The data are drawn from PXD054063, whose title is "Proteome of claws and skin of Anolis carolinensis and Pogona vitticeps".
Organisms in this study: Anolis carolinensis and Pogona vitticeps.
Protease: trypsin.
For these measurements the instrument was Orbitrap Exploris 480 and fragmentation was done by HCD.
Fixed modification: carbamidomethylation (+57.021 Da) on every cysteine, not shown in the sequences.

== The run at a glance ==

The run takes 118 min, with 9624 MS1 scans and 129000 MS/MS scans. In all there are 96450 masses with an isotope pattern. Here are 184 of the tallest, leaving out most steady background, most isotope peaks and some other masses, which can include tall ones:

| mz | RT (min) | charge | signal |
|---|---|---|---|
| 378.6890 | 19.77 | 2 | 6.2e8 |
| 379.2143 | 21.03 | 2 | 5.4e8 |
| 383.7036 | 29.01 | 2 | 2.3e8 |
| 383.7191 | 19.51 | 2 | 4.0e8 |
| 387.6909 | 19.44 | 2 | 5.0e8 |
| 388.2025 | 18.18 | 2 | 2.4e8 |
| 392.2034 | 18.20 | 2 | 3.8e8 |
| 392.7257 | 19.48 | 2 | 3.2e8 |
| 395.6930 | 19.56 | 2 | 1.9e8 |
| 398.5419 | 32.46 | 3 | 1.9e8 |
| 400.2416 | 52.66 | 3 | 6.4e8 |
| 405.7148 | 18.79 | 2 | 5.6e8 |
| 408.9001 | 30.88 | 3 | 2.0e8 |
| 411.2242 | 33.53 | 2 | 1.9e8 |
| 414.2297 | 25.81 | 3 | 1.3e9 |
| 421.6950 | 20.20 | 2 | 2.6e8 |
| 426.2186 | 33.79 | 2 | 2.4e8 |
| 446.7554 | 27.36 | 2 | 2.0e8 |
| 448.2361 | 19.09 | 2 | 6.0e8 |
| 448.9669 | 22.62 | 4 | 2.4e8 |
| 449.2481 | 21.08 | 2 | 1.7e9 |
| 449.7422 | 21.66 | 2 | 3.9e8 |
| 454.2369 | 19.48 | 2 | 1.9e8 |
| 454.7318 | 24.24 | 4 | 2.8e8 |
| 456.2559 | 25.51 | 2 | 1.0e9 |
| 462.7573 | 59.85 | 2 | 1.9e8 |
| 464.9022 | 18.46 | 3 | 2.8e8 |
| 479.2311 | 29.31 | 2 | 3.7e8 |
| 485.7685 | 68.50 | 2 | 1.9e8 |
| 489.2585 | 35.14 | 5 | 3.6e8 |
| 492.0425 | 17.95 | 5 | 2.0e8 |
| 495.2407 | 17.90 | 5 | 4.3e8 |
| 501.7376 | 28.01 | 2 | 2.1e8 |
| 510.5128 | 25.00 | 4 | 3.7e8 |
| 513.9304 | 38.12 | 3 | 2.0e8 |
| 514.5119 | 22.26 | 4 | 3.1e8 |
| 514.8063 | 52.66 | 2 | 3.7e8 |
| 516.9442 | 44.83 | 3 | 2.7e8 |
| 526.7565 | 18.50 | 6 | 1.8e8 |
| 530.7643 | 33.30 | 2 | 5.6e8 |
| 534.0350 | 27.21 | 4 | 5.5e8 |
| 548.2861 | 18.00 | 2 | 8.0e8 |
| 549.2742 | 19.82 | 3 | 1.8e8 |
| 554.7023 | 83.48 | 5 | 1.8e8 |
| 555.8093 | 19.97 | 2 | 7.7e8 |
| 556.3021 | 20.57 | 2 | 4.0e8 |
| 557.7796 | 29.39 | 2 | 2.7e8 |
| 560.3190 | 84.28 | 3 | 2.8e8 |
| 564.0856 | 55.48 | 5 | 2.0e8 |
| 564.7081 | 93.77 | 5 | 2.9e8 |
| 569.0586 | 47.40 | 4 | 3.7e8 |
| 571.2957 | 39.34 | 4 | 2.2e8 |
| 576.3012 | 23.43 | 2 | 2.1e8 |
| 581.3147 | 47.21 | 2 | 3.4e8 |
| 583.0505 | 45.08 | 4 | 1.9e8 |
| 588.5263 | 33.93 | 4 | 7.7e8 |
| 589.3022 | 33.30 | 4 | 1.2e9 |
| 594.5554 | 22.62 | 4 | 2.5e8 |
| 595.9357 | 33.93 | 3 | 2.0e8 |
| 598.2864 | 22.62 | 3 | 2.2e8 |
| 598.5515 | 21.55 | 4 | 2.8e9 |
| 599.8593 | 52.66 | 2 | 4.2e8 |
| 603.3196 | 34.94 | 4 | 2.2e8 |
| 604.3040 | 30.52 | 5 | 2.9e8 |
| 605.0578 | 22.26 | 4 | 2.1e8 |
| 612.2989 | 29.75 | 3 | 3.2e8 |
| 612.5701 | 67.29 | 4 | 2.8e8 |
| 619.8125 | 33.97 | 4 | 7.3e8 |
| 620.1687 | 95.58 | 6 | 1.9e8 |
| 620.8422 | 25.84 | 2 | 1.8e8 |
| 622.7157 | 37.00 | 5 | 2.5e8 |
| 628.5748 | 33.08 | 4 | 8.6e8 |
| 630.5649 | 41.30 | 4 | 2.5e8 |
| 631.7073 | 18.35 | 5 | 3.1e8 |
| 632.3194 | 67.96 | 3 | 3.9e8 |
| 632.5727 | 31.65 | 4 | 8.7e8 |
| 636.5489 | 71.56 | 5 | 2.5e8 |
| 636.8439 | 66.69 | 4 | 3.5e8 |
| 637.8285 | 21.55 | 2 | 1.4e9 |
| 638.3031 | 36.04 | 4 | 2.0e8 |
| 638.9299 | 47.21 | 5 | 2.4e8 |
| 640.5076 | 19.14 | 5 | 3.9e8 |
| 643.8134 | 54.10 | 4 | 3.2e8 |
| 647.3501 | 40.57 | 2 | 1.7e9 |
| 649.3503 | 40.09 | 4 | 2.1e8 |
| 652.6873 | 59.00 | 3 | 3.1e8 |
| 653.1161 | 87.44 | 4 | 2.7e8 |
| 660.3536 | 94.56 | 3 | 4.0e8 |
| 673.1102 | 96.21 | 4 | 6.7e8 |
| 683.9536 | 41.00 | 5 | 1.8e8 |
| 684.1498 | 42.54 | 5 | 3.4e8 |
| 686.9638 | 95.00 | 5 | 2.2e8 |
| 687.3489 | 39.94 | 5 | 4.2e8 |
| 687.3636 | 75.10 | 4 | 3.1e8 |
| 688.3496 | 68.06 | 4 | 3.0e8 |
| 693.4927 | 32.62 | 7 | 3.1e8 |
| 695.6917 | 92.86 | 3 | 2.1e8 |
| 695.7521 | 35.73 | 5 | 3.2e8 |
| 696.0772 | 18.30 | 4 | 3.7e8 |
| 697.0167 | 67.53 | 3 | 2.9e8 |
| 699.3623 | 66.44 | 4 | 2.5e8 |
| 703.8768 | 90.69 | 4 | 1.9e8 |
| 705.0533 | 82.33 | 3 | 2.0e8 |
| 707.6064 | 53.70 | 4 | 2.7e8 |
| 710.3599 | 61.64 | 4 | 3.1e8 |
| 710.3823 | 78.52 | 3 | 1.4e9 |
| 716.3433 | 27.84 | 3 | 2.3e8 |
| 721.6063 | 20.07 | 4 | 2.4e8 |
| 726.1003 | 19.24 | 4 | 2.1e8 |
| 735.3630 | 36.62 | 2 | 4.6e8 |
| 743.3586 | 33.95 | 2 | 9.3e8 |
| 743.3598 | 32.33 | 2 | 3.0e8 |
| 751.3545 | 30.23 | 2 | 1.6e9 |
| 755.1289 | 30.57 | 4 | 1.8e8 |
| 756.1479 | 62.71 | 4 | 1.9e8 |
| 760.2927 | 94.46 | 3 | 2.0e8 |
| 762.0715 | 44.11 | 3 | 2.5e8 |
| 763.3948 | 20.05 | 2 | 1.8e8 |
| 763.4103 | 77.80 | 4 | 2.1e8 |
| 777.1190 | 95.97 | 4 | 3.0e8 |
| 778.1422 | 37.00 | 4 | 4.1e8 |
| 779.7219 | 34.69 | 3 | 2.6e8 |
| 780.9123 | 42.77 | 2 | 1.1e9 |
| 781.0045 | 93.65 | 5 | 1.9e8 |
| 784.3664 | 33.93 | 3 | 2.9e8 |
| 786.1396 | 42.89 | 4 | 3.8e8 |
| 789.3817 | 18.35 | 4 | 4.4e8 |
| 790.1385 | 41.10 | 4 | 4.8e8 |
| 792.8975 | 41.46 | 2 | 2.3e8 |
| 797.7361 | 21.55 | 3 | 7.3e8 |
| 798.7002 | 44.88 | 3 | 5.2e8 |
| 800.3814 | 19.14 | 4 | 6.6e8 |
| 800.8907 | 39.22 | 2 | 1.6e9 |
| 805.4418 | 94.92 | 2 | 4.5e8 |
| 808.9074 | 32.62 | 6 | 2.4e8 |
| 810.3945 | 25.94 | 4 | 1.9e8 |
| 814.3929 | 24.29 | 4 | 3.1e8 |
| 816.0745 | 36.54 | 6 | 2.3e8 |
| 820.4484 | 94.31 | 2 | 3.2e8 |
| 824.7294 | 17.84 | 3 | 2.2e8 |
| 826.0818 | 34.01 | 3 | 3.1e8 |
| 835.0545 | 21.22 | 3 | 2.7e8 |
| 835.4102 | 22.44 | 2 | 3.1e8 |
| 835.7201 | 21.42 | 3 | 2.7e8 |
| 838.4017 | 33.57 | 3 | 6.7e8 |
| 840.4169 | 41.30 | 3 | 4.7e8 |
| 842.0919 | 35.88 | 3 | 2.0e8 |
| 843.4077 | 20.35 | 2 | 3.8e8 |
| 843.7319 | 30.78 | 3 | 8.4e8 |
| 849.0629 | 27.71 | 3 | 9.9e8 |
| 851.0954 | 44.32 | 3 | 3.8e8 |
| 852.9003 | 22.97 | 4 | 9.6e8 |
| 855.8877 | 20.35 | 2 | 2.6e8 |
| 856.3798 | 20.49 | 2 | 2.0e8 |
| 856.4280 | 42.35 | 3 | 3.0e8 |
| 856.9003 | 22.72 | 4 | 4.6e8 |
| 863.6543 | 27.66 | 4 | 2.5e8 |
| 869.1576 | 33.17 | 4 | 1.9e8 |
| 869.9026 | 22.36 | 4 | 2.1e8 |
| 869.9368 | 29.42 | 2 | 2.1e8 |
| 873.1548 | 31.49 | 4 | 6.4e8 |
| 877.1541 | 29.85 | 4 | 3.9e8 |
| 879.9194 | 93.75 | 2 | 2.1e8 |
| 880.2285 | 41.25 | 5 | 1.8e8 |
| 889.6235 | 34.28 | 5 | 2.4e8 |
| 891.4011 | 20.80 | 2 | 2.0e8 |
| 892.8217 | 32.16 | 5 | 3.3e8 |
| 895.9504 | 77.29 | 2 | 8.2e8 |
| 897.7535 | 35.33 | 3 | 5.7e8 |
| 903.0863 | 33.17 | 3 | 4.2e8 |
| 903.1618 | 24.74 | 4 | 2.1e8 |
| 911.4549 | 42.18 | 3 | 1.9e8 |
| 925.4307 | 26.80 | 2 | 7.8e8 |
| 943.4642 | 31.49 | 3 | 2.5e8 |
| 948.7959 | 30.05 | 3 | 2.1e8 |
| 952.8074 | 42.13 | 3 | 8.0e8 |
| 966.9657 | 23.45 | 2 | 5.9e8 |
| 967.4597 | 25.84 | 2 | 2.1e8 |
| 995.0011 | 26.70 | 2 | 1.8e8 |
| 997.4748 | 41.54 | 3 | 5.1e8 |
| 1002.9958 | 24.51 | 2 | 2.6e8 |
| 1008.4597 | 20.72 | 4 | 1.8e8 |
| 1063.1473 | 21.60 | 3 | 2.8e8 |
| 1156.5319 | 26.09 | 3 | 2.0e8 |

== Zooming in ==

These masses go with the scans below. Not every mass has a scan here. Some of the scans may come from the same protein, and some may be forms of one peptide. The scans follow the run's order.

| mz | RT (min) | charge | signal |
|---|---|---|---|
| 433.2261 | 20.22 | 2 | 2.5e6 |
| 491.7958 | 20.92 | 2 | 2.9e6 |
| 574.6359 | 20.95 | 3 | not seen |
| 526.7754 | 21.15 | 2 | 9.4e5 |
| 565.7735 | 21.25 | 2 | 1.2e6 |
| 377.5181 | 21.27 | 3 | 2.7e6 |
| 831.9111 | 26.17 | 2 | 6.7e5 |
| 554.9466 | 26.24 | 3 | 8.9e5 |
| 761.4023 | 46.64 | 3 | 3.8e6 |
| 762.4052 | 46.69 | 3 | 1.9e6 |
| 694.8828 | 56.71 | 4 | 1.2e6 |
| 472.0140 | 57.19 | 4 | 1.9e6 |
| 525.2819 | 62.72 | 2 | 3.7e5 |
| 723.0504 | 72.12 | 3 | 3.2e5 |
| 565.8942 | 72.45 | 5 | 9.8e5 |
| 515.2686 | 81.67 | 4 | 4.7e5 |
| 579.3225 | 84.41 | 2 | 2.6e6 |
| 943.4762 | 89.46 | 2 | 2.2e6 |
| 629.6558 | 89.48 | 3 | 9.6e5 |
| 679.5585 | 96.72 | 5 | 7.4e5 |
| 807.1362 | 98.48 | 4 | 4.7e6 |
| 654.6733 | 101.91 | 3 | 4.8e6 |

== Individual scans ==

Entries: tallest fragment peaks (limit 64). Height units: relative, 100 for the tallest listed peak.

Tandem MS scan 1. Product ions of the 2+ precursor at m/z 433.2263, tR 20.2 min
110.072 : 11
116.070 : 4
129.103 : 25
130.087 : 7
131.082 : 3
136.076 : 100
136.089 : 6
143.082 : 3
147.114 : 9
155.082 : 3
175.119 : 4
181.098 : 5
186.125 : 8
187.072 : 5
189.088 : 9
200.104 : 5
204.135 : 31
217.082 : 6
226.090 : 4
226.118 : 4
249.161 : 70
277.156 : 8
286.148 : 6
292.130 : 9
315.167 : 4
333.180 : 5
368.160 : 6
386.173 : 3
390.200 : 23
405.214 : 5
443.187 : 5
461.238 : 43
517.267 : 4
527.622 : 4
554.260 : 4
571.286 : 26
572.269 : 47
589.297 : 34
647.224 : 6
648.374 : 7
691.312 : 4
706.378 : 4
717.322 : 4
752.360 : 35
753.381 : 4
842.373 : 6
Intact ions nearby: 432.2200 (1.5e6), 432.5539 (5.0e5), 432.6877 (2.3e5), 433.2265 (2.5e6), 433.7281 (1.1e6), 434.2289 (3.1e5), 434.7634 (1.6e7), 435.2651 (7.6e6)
Identified fragments:
147.114,y1
204.135,y2
333.180,y3
390.200,y4
461.238,y5
589.297,y6
752.360,y7
277.156,b2
405.214,b3
129.103,y1-H2O
130.087,y1-NH3
186.125,y2-H2O
315.167,y3-H2O
571.286,y6-H2O
572.269,y6-NH3
286.148,y6-H2O^2+
249.161,a2
187.072,internal GE
200.104,internal QA
292.130,internal YQ
136.076,imm Y
Best candidate: LYQAGEGK - 0.99
From: Annexin (ANXA7, A0A6J0TH16)

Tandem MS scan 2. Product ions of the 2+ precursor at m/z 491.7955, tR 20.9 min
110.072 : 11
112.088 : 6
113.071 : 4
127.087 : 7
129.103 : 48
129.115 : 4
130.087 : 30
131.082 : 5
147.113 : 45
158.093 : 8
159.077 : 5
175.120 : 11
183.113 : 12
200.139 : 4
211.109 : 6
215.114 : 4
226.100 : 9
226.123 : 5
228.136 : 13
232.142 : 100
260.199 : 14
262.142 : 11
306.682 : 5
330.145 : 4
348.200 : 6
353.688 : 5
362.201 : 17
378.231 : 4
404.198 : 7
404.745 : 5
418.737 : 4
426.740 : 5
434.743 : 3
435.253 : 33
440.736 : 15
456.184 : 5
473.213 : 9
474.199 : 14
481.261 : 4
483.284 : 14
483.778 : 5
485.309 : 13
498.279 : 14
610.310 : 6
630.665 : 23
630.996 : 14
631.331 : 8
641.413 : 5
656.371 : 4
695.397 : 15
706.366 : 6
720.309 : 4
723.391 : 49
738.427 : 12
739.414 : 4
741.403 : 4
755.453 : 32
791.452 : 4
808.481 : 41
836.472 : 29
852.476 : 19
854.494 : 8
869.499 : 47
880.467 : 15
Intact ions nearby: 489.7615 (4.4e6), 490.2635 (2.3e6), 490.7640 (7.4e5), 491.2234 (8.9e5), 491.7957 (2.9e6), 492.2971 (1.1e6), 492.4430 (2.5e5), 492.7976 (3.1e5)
Identified fragments:
147.113,y1
260.199,y2
485.309,y4
641.413,y5
755.453,y6
378.231,y6^2+
869.499,y7
435.253,y7^2+
228.136,b2
498.279,b4
723.391,b6
362.201,b6^2+
836.472,b7
418.737,b7^2+
129.103,y1-H2O
130.087,y1-NH3
738.427,y6-NH3
852.476,y7-NH3
426.740,y7-NH3^2+
211.109,b2-NH3
706.366,b6-NH3
353.688,b6-NH3^2+
200.139,a2
695.397,a6
808.481,a7
483.284,prec-NH3^2+
112.088,imm R-NH3
129.115,imm R
Best candidate: LNNRPQLK - 0.90
From: Glutathione S-transferase (GSTP1, A0A6J0TKK6)

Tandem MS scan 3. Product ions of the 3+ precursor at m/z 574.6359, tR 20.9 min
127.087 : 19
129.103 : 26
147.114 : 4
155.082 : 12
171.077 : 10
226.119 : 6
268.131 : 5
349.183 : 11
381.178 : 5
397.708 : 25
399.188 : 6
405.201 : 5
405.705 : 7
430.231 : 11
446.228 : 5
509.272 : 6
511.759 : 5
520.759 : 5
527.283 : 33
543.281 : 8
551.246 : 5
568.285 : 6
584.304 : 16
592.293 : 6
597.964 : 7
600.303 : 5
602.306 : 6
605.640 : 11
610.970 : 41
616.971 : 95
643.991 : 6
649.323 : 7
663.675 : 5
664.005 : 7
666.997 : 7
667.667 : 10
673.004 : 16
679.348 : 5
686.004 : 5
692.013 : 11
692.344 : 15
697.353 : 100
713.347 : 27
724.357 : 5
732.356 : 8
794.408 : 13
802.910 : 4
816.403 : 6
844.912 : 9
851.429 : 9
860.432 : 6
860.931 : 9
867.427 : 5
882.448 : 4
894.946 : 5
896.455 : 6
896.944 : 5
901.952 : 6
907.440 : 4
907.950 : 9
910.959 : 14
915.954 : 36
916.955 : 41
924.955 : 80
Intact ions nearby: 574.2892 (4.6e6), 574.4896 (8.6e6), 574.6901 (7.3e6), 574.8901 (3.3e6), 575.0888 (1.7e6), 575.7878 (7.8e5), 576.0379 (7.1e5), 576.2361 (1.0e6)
Identified fragments: no ion series assigned
Best candidate: no peptide assigned

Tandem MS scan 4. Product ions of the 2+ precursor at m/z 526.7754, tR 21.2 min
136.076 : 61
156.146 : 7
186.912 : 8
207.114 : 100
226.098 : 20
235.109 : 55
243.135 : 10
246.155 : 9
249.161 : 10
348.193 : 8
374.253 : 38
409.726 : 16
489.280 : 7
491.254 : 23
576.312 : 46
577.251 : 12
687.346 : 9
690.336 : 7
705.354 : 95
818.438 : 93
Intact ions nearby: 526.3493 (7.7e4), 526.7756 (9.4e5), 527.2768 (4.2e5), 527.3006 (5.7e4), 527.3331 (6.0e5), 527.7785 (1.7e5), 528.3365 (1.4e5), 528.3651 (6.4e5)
Identified fragments:
374.253,y3
489.280,y4
576.312,y5
705.354,y6
818.438,y7
409.726,y7^2+
491.254,y8^2+
235.109,b2
348.193,b3
687.346,y6-H2O
207.114,a2
243.135,internal LE
136.076,imm Y
Best candidate: AYLESDARK - 0.99
From: Glutathione S-transferase (GSTP1, A0A6J0TKK6)

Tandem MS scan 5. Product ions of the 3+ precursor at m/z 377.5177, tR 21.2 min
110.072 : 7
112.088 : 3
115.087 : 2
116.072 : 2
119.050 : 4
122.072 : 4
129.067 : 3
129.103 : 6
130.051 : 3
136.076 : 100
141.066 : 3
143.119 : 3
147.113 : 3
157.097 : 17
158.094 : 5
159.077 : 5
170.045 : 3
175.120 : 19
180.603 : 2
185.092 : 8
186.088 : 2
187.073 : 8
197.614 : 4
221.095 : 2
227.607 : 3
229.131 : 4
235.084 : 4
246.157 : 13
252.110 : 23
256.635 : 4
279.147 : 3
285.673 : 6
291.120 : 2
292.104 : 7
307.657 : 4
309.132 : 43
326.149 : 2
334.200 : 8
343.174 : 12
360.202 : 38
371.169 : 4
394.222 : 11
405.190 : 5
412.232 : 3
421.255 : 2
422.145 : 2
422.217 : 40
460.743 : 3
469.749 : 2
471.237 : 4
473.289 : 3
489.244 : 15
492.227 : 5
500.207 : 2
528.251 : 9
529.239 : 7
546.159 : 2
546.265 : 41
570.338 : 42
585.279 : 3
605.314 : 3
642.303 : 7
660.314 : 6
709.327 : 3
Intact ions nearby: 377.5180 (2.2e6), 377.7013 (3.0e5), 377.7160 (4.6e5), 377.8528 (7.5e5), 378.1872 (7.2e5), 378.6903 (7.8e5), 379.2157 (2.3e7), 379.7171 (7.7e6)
Identified fragments:
175.120,y1
246.157,y2
360.202,y3
180.603,y3^2+
489.244,y4
546.265,y5
709.327,y6
252.110,b2
309.132,b3
422.217,b4
585.279,b5
642.303,b6
158.094,y1-NH3
229.131,y2-NH3
343.174,y3-NH3
471.237,y4-H2O
528.251,y5-H2O
529.239,y5-NH3
235.084,b2-NH3
291.120,b3-H2O
292.104,b3-NH3
405.190,b4-NH3
394.222,a4
159.077,internal GE-CO
186.088,internal NA
187.073,internal GE
221.095,internal YG
110.072,imm H
112.088,imm R-NH3
136.076,imm Y
Best candidate: NHGLYGENAR - 0.99
From: Glutathione S-transferase (GSTP1, A0A6J0TKK6)

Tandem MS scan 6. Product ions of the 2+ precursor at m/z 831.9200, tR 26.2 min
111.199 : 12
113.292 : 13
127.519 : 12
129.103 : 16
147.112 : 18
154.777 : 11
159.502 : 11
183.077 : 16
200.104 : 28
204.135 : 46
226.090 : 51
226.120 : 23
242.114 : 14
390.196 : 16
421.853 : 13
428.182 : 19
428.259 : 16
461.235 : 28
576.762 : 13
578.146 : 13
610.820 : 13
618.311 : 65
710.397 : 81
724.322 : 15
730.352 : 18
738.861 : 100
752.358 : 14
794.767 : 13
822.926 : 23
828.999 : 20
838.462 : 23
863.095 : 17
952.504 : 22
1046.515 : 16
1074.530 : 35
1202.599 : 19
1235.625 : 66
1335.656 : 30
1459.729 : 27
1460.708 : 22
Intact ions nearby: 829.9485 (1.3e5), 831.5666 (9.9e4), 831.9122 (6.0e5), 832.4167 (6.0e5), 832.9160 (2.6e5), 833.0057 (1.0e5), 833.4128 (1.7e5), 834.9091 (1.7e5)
Against scan 1, this peptide measures about 797.39 Da heavier. The peaks in common include that scan's y1, y2, y4, y5 and y7. Moved by the same mass: scan 1's b2 to 1074.530 (b9 here), b3 to 1202.599 (b10 here).
Identified fragments:
147.112,y1
204.135,y2
390.196,y4
461.235,y5
752.358,y7
610.820,y11^2+
1335.656,y12
200.104,b2
1074.530,b9
1202.599,b10
730.352,b13^2+
129.103,y1-H2O
183.077,b2-NH3
Best candidate: AQQDAQRLYQAGEGK - 0.99
From: Annexin (ANXA7, A0A6J0TH16)

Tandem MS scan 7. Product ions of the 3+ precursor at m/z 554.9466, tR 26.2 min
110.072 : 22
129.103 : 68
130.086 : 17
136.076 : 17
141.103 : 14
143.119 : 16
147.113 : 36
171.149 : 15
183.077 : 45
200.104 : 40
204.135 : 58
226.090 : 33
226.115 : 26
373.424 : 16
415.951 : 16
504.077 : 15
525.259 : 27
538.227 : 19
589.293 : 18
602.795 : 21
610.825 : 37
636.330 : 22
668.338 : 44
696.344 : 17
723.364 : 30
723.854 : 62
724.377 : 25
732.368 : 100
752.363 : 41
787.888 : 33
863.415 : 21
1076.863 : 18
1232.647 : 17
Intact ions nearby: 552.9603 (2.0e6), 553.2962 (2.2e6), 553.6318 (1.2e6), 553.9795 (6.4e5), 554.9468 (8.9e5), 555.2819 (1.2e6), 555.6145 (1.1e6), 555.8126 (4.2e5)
The same neutral mass as scan 6, in a different charge state and at about the same time. Recurring here: scan 6's b2, y1, y2, y7 and y11^2+.
Identified fragments:
147.113,y1
204.135,y2
589.293,y6
752.363,y7
610.825,y11^2+
668.338,y12^2+
732.368,y13^2+
200.104,b2
129.103,y1-H2O
130.086,y1-NH3
723.364,y13-H2O^2+
723.854,y13-NH3^2+
787.888,y14-NH3^2+
183.077,b2-NH3
136.076,imm Y
Best candidate: AQQDAQRLYQAGEGK - 0.99
From: Annexin (ANXA7, A0A6J0TH16)

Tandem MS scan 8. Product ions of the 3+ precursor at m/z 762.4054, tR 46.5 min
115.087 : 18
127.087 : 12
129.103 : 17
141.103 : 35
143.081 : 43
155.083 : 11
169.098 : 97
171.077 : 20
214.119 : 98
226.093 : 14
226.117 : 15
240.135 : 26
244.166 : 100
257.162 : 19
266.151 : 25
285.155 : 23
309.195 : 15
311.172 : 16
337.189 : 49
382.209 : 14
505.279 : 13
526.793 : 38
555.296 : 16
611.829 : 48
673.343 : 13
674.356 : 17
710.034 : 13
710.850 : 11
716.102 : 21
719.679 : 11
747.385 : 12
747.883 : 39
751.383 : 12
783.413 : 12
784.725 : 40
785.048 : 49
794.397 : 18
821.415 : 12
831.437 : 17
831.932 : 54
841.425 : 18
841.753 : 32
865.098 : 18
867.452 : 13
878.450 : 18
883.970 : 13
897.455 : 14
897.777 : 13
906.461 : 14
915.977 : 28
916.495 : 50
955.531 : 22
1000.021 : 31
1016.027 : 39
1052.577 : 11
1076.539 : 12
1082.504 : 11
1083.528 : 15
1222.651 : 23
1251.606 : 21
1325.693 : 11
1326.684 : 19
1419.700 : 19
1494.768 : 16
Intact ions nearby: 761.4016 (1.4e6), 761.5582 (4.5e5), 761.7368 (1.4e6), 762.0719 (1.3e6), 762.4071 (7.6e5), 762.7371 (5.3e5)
Identified fragments:
244.166,y2
674.356,y6
1325.693,y12
747.385,y14^2+
831.437,y16^2+
143.081,b2
214.119,b3
285.155,b4
382.209,b5
129.103,y1-H2O
906.461,y18-H2O^2+
115.087,a2
257.162,a4
240.135,internal AAP
266.151,internal PAP
311.172,internal AAAP
337.189,internal APAP
505.279,internal PAPAPA
747.883,y14^2+ iso1
831.932,y16^2+ iso1
Best candidate: AAAAPAPAPAPAPEAPKEPAFDPK at M+3 - 0.90
From: Calglandulin (MYL4, A0A6J0U2I0)

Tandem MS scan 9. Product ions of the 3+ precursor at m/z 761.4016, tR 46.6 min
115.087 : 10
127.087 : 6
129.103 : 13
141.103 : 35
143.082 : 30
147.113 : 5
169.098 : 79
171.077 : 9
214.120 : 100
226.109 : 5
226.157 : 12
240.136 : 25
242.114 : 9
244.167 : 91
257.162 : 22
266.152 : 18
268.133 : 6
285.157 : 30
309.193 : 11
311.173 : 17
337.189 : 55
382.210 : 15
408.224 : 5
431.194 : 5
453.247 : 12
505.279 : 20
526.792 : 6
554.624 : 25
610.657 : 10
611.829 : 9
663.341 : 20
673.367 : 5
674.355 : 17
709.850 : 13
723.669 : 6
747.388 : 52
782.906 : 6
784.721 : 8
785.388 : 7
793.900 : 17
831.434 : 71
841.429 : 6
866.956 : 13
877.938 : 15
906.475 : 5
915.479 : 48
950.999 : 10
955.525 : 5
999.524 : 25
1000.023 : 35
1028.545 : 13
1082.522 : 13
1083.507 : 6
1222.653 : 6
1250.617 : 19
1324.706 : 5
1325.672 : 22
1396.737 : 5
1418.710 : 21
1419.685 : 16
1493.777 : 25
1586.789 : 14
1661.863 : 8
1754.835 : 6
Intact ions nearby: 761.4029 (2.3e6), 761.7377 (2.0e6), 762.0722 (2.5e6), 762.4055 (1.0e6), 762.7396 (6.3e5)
Identified fragments:
147.113,y1
244.167,y2
674.355,y6
1028.545,y9
1325.672,y12
663.341,y12^2+
1493.777,y14
747.388,y14^2+
782.906,y15^2+
1661.863,y16
831.434,y16^2+
866.956,y17^2+
915.479,y18^2+
950.999,y19^2+
999.524,y20^2+
143.082,b2
214.120,b3
285.157,b4
382.210,b5
453.247,b6
129.103,y1-H2O
226.157,y2-H2O
785.388,y7-H2O
906.475,y18-H2O^2+
115.087,a2
257.162,a4
141.103,internal AP-CO
169.098,internal AP
240.136,internal AAP
266.152,internal PAP
311.173,internal AAAP
337.189,internal APAP
431.194,internal PAFD
505.279,internal PAPAPA
1000.023,y20^2+ iso1
Best candidate: AAAAPAPAPAPAPEAPKEPAFDPK - 0.99
From: Calglandulin (MYL4, A0A6J0U2I0)

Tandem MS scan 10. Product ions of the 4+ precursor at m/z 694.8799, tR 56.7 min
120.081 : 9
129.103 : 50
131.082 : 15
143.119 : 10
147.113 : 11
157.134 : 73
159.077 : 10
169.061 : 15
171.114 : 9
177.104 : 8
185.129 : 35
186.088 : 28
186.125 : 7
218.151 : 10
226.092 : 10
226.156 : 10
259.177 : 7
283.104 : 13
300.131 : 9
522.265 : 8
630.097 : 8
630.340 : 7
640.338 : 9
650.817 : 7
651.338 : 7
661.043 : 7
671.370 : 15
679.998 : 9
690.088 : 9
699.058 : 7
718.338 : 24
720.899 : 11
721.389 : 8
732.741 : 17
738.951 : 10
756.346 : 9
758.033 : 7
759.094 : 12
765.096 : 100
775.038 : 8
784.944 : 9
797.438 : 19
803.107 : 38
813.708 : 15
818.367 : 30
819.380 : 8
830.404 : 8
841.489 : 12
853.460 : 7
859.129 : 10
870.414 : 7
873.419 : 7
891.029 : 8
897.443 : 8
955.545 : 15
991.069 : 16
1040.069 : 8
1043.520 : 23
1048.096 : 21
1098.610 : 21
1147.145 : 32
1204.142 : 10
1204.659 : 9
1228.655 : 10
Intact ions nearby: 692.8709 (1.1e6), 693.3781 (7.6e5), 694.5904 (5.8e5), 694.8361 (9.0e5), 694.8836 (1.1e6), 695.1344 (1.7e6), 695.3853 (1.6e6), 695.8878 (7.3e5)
Identified fragments:
147.113,y1
218.151,y2
818.367,y7
1043.520,y9
522.265,y9^2+
1228.655,y11
671.370,y12^2+
720.899,y13^2+
784.944,y14^2+
841.489,y15^2+
891.029,y16^2+
955.545,y17^2+
991.069,y18^2+
661.043,y18^3+
1048.096,y19^2+
699.058,y19^3+
1098.610,y20^2+
732.741,y20^3+
1147.145,y21^2+
765.096,y21^3+
1204.142,y22^2+
803.107,y22^3+
185.129,b2
129.103,y1-H2O
157.134,a2
143.119,internal LG-CO
171.114,internal LG
186.088,internal GQ
186.125,internal GK
226.156,internal KP
300.131,internal GQN
Best candidate: ALGQNPTNAEVLKVLGKPKPEEMNAK - 0.90
From: Calglandulin (MYL4, A0A6J0U2I0)

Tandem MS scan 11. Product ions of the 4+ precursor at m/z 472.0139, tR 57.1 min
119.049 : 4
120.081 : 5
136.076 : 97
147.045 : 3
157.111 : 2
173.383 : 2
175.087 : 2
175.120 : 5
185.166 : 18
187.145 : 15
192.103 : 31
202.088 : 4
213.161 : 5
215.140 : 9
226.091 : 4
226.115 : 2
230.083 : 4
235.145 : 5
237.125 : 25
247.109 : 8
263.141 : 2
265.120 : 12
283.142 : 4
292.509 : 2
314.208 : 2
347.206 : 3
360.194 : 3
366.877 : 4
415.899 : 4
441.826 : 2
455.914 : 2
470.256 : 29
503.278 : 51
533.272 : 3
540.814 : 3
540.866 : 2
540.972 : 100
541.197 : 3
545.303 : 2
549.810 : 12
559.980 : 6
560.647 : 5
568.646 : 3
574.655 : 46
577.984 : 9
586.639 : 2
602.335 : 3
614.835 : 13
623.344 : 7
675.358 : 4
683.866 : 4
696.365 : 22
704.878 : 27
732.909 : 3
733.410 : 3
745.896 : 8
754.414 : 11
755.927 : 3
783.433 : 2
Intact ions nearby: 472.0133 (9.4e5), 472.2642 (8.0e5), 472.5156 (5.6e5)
Identified fragments:
175.120,y1
347.206,y3
533.272,y5
549.810,y10^2+
366.877,y10^3+
623.344,y11^2+
415.899,y11^3+
704.878,y12^2+
470.256,y12^3+
754.414,y13^2+
503.278,y13^3+
540.972,y14^3+
574.655,y15^3+
265.120,b2
614.835,y11-NH3^2+
696.365,y12-NH3^2+
745.896,y13-NH3^2+
247.109,b2-H2O
360.194,b3-H2O
237.125,a2
185.166,internal LV-CO
187.145,internal TL-CO
213.161,internal LV
215.140,internal TL
235.145,internal VY-CO
263.141,internal VY
314.208,internal TLV
120.081,imm F
136.076,imm Y
Best candidate: YTLVYFPVRGRGEATR - 0.90
From: Glutathione S-transferase (GSTP1, A0A6J0TKK6)

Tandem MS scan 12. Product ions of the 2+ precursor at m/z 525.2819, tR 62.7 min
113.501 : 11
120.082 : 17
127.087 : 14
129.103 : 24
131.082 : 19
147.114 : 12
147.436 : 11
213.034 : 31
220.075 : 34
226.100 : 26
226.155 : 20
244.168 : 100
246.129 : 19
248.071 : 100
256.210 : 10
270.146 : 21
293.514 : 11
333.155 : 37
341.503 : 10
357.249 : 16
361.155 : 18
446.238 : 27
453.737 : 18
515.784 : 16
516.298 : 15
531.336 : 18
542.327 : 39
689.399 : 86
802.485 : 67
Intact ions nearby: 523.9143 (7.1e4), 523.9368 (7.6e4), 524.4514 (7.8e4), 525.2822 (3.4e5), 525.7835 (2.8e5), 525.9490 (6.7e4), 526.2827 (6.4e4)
Identified fragments:
147.114,y1
244.168,y2
357.249,y3
542.327,y5
689.399,y6
802.485,y7
248.071,b2
361.155,b3
129.103,y1-H2O
226.155,y2-H2O
220.075,a2
333.155,a3
446.238,internal LFGQ
120.082,imm F
Best candidate: SCLFGQLPK - 0.99
From: Glutathione S-transferase (GSTP1, A0A6J0TKK6)

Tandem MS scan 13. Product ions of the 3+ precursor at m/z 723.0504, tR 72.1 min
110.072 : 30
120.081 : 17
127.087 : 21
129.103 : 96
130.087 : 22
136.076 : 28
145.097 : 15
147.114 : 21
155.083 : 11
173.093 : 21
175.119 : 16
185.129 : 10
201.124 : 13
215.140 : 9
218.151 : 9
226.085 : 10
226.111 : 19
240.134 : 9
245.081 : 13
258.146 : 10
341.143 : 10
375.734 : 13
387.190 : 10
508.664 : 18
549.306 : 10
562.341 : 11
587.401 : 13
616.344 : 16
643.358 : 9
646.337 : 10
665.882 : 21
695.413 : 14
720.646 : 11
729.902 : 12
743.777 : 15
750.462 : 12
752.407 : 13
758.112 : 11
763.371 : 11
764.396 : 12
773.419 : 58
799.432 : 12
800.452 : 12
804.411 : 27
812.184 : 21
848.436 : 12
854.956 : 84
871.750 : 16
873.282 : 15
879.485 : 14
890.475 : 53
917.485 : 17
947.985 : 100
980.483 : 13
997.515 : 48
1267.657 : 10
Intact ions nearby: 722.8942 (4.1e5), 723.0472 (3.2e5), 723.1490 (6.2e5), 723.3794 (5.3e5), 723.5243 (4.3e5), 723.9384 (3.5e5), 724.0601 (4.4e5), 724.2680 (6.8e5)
Identified fragments:
175.119,y1
549.306,y5
616.344,y11^2+
665.882,y12^2+
729.902,y13^2+
773.419,y14^2+
854.956,y15^2+
890.475,y16^2+
947.985,y17^2+
997.515,y18^2+
173.093,b2
387.190,b4
155.083,b2-H2O
145.097,a2
201.124,internal TV
136.076,imm Y
Best candidate: ATVDAYSQVANRDLLSSISR at M+1 - 0.99
From: Annexin (ANXA7, A0A6J0TH16)

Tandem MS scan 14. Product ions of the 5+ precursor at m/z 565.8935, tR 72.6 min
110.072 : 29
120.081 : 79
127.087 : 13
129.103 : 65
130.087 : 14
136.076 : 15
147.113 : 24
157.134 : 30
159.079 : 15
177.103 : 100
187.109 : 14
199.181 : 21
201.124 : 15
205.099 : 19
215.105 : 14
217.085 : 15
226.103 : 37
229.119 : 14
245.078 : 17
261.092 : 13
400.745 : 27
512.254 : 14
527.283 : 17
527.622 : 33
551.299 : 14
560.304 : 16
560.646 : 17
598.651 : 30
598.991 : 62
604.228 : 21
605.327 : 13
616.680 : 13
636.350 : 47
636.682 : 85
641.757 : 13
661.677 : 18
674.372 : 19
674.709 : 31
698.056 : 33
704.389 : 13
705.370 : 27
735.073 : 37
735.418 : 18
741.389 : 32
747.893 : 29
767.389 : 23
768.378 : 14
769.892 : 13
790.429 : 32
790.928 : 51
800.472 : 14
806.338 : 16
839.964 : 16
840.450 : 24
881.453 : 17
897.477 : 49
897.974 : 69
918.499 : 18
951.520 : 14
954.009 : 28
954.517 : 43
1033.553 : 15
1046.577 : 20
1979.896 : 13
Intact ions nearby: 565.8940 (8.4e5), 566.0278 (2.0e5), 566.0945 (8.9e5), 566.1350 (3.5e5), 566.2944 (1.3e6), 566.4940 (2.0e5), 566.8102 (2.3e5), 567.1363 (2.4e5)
Identified fragments:
147.113,y1
800.472,y6
400.745,y6^2+
705.370,y11^2+
790.429,y13^2+
527.283,y13^3+
839.964,y14^2+
560.304,y14^3+
897.477,y15^2+
598.651,y15^3+
954.009,y16^2+
636.350,y16^3+
205.099,b2
806.338,b8
129.103,y1-H2O
130.087,y1-NH3
768.378,b15-H2O^2+
177.103,a2
110.072,imm H
120.081,imm F
598.991,y15^3+ iso1
636.682,y16^3+ iso1
790.928,y13^2+ iso1
897.974,y15^2+ iso1
954.517,y16^2+ iso1
Best candidate: GFGTDEQAIIDVVAHRSNDQRQQIK - 0.90
From: Annexin (ANXA7, A0A6J0TH16)

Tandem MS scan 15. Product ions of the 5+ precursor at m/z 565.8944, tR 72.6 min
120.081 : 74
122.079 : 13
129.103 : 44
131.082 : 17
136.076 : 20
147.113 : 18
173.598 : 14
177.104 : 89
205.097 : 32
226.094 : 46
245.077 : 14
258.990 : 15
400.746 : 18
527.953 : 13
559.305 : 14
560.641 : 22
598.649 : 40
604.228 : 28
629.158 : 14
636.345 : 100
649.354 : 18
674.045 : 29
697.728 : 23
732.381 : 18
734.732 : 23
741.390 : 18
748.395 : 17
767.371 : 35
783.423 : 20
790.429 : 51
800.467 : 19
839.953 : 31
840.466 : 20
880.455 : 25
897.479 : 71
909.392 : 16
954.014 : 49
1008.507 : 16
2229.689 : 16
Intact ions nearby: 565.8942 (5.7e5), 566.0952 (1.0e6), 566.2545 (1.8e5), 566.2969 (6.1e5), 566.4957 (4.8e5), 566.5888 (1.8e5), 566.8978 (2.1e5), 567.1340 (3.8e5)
Same precursor as scan 14 and at about the same time. Shared peaks include that scan's y6, y6^2+, y13^2+, y14^2+, y15^2+, y15^3+, y16^2+ and y16^3+.
Identified fragments:
147.113,y1
800.467,y6
400.746,y6^2+
790.429,y13^2+
839.953,y14^2+
897.479,y15^2+
598.649,y15^3+
954.014,y16^2+
636.345,y16^3+
674.045,y17^3+
697.728,y18^3+
783.423,y20^3+
205.097,b2
129.103,y1-H2O
732.381,y12-NH3^2+
177.104,a2
245.077,internal DE
120.081,imm F
Best candidate: GFGTDEQAIIDVVAHRSNDQRQQIK - 0.90
From: Annexin (ANXA7, A0A6J0TH16)

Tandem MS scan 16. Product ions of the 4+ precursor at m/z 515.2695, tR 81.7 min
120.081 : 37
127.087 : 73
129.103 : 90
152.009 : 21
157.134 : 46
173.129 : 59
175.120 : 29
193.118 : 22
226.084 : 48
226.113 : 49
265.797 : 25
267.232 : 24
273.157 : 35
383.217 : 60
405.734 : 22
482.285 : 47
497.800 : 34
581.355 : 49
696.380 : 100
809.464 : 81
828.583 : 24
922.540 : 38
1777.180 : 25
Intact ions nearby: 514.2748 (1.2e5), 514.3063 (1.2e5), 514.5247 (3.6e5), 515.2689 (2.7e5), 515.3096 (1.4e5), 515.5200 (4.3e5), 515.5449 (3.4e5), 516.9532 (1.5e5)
Identified fragments:
175.120,y1
383.217,y3
482.285,y4
581.355,y5
696.380,y6
809.464,y7
922.540,y8
120.081,imm F
Best candidate: AMKGFGTDEQAIIDVVAHR - 0.90
From: Annexin (ANXA7, A0A6J0TH16)

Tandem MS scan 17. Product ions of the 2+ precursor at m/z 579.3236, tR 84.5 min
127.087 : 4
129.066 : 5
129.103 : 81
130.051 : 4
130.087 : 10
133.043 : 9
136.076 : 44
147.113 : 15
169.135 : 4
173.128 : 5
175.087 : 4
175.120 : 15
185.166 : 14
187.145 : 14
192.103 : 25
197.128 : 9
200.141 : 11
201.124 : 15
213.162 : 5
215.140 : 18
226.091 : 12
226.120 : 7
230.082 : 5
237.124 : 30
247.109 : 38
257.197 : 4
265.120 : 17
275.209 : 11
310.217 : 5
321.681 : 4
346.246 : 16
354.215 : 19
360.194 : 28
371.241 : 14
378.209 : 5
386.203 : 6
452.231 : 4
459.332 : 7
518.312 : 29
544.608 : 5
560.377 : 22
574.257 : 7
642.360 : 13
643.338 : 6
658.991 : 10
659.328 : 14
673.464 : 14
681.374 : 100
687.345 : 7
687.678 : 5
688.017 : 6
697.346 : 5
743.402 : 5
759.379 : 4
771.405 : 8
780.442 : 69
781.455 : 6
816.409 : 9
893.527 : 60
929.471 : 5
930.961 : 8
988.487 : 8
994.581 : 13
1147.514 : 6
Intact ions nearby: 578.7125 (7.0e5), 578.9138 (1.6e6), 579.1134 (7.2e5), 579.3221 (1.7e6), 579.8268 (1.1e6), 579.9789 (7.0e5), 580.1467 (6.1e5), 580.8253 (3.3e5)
Identified fragments:
175.120,y1
371.241,y3
518.312,y4
681.374,y5
780.442,y6
893.527,y7
994.581,y8
265.120,b2
354.215,y3-NH3
247.109,b2-H2O
360.194,b3-H2O
237.124,a2
169.135,internal PV-CO
185.166,internal LV-CO
187.145,internal TL-CO
197.128,internal PV
213.162,internal LV
215.140,internal TL
136.076,imm Y
Best candidate: YTLVYFPVR - 0.99
From: Glutathione S-transferase (GSTP1, A0A6J0TKK6)

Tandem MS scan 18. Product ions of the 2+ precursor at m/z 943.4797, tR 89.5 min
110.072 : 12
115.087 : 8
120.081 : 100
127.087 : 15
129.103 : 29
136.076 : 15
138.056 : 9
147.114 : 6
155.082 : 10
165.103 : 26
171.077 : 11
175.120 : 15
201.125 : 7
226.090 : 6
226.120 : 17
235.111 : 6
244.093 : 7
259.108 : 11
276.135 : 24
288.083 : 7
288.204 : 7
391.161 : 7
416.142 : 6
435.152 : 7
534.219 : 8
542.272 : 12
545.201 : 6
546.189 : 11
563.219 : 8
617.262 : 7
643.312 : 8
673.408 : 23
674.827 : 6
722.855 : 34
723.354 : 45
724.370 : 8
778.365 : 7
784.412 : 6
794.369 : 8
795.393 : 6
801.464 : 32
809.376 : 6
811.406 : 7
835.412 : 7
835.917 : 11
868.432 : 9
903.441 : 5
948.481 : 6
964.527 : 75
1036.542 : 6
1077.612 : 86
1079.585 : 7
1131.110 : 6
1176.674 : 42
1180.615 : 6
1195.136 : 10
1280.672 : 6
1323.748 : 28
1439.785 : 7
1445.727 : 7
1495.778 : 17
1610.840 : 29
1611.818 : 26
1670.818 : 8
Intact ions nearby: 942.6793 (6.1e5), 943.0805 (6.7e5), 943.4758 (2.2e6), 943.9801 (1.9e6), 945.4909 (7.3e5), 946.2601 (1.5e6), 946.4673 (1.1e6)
Identified fragments:
175.120,y1
288.204,y2
673.408,y6
801.464,y7
964.527,y8
1077.612,y9
1176.674,y10
1323.748,y11
1495.778,y13
1610.840,y14
276.135,b2
391.161,b3
563.219,b5
259.108,b2-NH3
545.201,b5-H2O
546.189,b5-NH3
244.093,internal QD
288.083,internal DGD
416.142,internal QDGD
435.152,internal DGDF
120.081,imm F
136.076,imm Y
Best candidate: FQDGDFVLYQSNAILR - 0.99
From: Glutathione S-transferase (GSTP1, A0A6J0TKK6)

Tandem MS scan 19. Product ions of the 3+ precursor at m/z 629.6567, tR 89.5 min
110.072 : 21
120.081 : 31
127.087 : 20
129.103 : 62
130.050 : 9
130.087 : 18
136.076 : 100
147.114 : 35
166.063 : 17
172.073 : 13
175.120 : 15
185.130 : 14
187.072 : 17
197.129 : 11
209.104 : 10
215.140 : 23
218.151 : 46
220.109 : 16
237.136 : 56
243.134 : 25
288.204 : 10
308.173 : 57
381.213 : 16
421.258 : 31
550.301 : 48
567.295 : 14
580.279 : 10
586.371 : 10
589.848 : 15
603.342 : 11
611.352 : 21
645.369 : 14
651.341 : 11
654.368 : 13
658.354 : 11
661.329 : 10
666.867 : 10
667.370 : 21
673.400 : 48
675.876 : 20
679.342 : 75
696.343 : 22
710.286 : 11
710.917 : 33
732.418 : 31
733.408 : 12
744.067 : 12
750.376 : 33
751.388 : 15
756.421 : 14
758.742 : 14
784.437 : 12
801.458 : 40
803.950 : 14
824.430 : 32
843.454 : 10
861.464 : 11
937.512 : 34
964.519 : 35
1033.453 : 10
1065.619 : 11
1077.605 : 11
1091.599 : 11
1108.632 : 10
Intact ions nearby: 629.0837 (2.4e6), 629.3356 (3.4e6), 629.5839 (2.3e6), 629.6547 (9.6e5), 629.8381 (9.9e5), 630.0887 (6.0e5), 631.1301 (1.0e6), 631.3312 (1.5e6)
Identified fragments:
175.120,y1
288.204,y2
586.371,y5
673.400,y6
801.458,y7
964.519,y8
1077.605,y9
710.286,b6
784.437,y7-NH3
120.081,imm F
136.076,imm Y
Best candidate: FQDGDFVLYQSNAILR at M+1 - 0.99
From: Glutathione S-transferase (GSTP1, A0A6J0TKK6)

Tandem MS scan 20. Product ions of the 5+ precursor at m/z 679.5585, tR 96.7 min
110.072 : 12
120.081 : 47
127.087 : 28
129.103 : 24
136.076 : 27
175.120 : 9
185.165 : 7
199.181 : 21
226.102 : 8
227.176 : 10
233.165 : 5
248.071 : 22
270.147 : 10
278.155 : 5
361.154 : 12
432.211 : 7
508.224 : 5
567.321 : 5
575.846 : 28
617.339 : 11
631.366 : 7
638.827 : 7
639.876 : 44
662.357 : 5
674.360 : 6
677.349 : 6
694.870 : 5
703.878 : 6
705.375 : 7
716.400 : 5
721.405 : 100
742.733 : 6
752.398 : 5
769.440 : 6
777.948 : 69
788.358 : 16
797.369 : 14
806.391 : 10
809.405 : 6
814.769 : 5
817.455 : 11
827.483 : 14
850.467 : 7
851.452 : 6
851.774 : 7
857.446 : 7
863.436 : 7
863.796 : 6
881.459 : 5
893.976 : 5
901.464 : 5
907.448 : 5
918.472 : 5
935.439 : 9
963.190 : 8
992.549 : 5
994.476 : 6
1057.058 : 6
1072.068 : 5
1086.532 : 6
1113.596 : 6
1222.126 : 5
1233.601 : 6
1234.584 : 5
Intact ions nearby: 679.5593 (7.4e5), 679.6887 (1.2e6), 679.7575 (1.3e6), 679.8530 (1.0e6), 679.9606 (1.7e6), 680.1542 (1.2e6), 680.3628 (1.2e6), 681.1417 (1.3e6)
Identified fragments:
175.120,y1
575.846,y10^2+
639.876,y11^2+
721.405,y12^2+
777.948,y13^2+
827.483,y14^2+
248.071,b2
361.154,b3
508.224,b4
806.391,b7
797.369,b14^2+
631.366,y11-NH3^2+
769.440,y13-NH3^2+
788.358,b14-H2O^2+
199.181,internal IL-CO
227.176,internal IL
110.072,imm H
120.081,imm F
136.076,imm Y
Best candidate: SCLFGQLPKFQDGDFVLYQSNAILRHLAR - 0.90
From: Glutathione S-transferase (GSTP1, A0A6J0TKK6)

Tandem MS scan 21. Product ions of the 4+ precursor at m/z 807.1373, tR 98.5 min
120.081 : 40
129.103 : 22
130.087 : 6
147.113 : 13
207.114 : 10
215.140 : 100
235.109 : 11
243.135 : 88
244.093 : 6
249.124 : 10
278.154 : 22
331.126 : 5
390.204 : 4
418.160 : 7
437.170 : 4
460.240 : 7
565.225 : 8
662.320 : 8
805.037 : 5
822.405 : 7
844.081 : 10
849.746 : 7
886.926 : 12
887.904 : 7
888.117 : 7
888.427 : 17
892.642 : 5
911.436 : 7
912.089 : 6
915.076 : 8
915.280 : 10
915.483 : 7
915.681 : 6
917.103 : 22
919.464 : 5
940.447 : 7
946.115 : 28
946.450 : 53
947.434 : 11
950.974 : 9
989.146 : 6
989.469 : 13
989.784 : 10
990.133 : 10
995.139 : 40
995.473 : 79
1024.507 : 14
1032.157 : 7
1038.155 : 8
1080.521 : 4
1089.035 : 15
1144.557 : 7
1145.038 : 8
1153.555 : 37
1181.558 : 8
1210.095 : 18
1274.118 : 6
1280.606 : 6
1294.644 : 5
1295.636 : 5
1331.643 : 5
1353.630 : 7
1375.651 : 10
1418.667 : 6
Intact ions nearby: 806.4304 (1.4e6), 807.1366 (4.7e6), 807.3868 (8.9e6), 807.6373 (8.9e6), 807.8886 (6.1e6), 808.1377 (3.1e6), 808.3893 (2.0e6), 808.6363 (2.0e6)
Identified fragments:
147.113,y1
278.154,y2
662.320,y6
919.464,y8
460.240,y8^2+
1181.558,y10
1294.644,y11
822.405,y14^2+
886.926,y15^2+
950.974,y16^2+
1024.507,y17^2+
1089.035,y18^2+
1153.555,y19^2+
1210.095,y20^2+
1274.118,y21^2+
849.746,y21^3+
1331.643,y22^2+
917.103,y23^3+
1418.667,y24^2+
946.115,y24^3+
995.139,y25^3+
1038.155,y26^3+
243.135,b2
390.204,b3
940.447,b24^3+
129.103,y1-H2O
130.087,y1-NH3
1080.521,y18-NH3^2+
1144.557,y19-H2O^2+
1145.038,b19-H2O^2+
215.140,a2
207.114,internal FS-CO
235.109,internal FS
244.093,internal DQ
331.126,internal SDQ
418.160,internal SSDQ
437.170,internal FSSD
120.081,imm F
946.450,y24^3+ iso1
995.473,y25^3+ iso1
1295.636,y11 iso1
Best candidate: IEFSSDQIEEFKEAFMLFDRTPTGEMK - 0.99
From: Calglandulin (MYL4, A0A6J0U2I0)

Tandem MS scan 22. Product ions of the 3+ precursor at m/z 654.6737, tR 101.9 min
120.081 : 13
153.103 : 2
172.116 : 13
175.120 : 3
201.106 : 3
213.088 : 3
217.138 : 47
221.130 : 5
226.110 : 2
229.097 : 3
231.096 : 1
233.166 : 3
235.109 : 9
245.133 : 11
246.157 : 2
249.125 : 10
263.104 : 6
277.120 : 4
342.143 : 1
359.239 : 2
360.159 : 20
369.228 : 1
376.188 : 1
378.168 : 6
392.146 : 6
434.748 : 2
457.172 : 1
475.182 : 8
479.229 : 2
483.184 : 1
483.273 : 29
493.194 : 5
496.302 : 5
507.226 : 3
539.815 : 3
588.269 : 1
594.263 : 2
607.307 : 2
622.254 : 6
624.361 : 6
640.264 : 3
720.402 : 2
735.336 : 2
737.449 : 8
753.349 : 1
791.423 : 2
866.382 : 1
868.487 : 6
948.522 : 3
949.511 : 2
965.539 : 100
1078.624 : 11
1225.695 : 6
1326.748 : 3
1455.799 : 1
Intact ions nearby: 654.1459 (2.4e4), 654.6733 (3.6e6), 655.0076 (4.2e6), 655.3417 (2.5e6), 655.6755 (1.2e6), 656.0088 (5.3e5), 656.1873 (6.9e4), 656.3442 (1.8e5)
Identified fragments:
175.120,y1
246.157,y2
359.239,y3
496.302,y4
624.361,y5
737.449,y6
369.228,y6^2+
868.487,y7
434.748,y7^2+
965.539,y8
483.273,y8^2+
1078.624,y9
539.815,y9^2+
1225.695,y10
1326.748,y11
1455.799,y12
245.133,b2
360.159,b3
507.226,b4
948.522,y8-NH3
866.382,b7-H2O
217.138,a2
221.130,internal TF-CO
235.109,internal DF-CO
249.125,internal TF
263.104,internal DF
277.120,internal FE
376.188,internal LDF
378.168,internal FET
392.146,internal DFE
493.194,internal DFET
607.307,internal PMLQH
120.081,imm F
Best candidate: MLDFETFIPMLQHIAR - 0.99
From: Calglandulin (MYL4, A0A6J0U2I0)

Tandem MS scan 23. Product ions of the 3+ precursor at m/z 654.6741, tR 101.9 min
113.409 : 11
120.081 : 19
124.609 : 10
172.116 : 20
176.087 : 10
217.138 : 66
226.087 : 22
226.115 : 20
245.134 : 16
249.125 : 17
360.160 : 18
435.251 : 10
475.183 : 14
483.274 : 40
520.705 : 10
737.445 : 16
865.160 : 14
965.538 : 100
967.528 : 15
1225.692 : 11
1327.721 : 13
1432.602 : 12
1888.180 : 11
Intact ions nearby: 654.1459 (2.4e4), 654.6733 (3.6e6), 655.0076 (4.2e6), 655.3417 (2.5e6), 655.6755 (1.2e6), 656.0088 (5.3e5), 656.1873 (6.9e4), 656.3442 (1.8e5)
Same precursor as scan 22 and at about the same time. The peaks in common include scan 22's b2, b3, y6, y8, y8^2+ and y10.
Identified fragments:
737.445,y6
965.538,y8
483.274,y8^2+
1225.692,y10
245.134,b2
360.160,b3
217.138,a2
249.125,internal TF
120.081,imm F
Best candidate: MLDFETFIPMLQHIAR - 0.90
From: Calglandulin (MYL4, A0A6J0U2I0)

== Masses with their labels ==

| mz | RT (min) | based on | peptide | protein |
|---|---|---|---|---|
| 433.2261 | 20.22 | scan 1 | LYQAGEGK | ANXA7 |
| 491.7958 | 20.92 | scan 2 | LNNRPQLK | GSTP1 |
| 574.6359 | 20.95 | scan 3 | unknown | - |
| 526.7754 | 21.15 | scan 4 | AYLESDARK | GSTP1 |
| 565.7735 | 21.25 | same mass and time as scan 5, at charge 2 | NHGLYGENAR | GSTP1 |
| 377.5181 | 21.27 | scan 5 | NHGLYGENAR | GSTP1 |
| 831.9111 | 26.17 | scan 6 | AQQDAQRLYQAGEGK | ANXA7 |
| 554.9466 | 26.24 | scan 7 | AQQDAQRLYQAGEGK | ANXA7 |
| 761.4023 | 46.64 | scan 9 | AAAAPAPAPAPAPEAPKEPAFDPK | MYL4 |
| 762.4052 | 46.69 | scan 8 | AAAAPAPAPAPAPEAPKEPAFDPK at M+3 | MYL4 |
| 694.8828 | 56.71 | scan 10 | ALGQNPTNAEVLKVLGKPKPEEMNAK | MYL4 |
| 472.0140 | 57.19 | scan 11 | YTLVYFPVRGRGEATR | GSTP1 |
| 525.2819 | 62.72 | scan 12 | SCLFGQLPK | GSTP1 |
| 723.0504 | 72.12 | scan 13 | ATVDAYSQVANRDLLSSISR at M+1 | ANXA7 |
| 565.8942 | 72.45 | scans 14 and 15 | GFGTDEQAIIDVVAHRSNDQRQQIK | ANXA7 |
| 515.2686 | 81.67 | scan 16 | AMKGFGTDEQAIIDVVAHR | ANXA7 |
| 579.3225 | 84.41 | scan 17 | YTLVYFPVR | GSTP1 |
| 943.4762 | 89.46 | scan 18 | FQDGDFVLYQSNAILR | GSTP1 |
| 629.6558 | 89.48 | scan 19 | FQDGDFVLYQSNAILR at M+1 | GSTP1 |
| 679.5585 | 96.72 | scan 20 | SCLFGQLPKFQDGDFVLYQSNAILRHLAR | GSTP1 |
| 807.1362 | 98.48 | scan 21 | IEFSSDQIEEFKEAFMLFDRTPTGEMK | MYL4 |
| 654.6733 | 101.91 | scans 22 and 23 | MLDFETFIPMLQHIAR | MYL4 |

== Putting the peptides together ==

- Scans 1, 6, 7, 13, 14, 15 and 16: 5 peptides of Annexin (ANXA7, A0A6J0TH16). These scans cover residues 169-196, 314-328 and 350-369 of its 460 residues.
- Scans 2, 4, 5, 11, 12, 17, 18, 19 and 20: 8 peptides of Glutathione S-transferase (GSTP1, A0A6J0TKK6). These scans cover residues 5-20, 48-86 and 185-201 of its 211 residues.
- Scans 8, 9, 10, 21, 22 and 23: 4 peptides of Calglandulin (MYL4, A0A6J0U2I0). These scans cover residues 15-38, 42-68 and 80-121 of its 193 residues.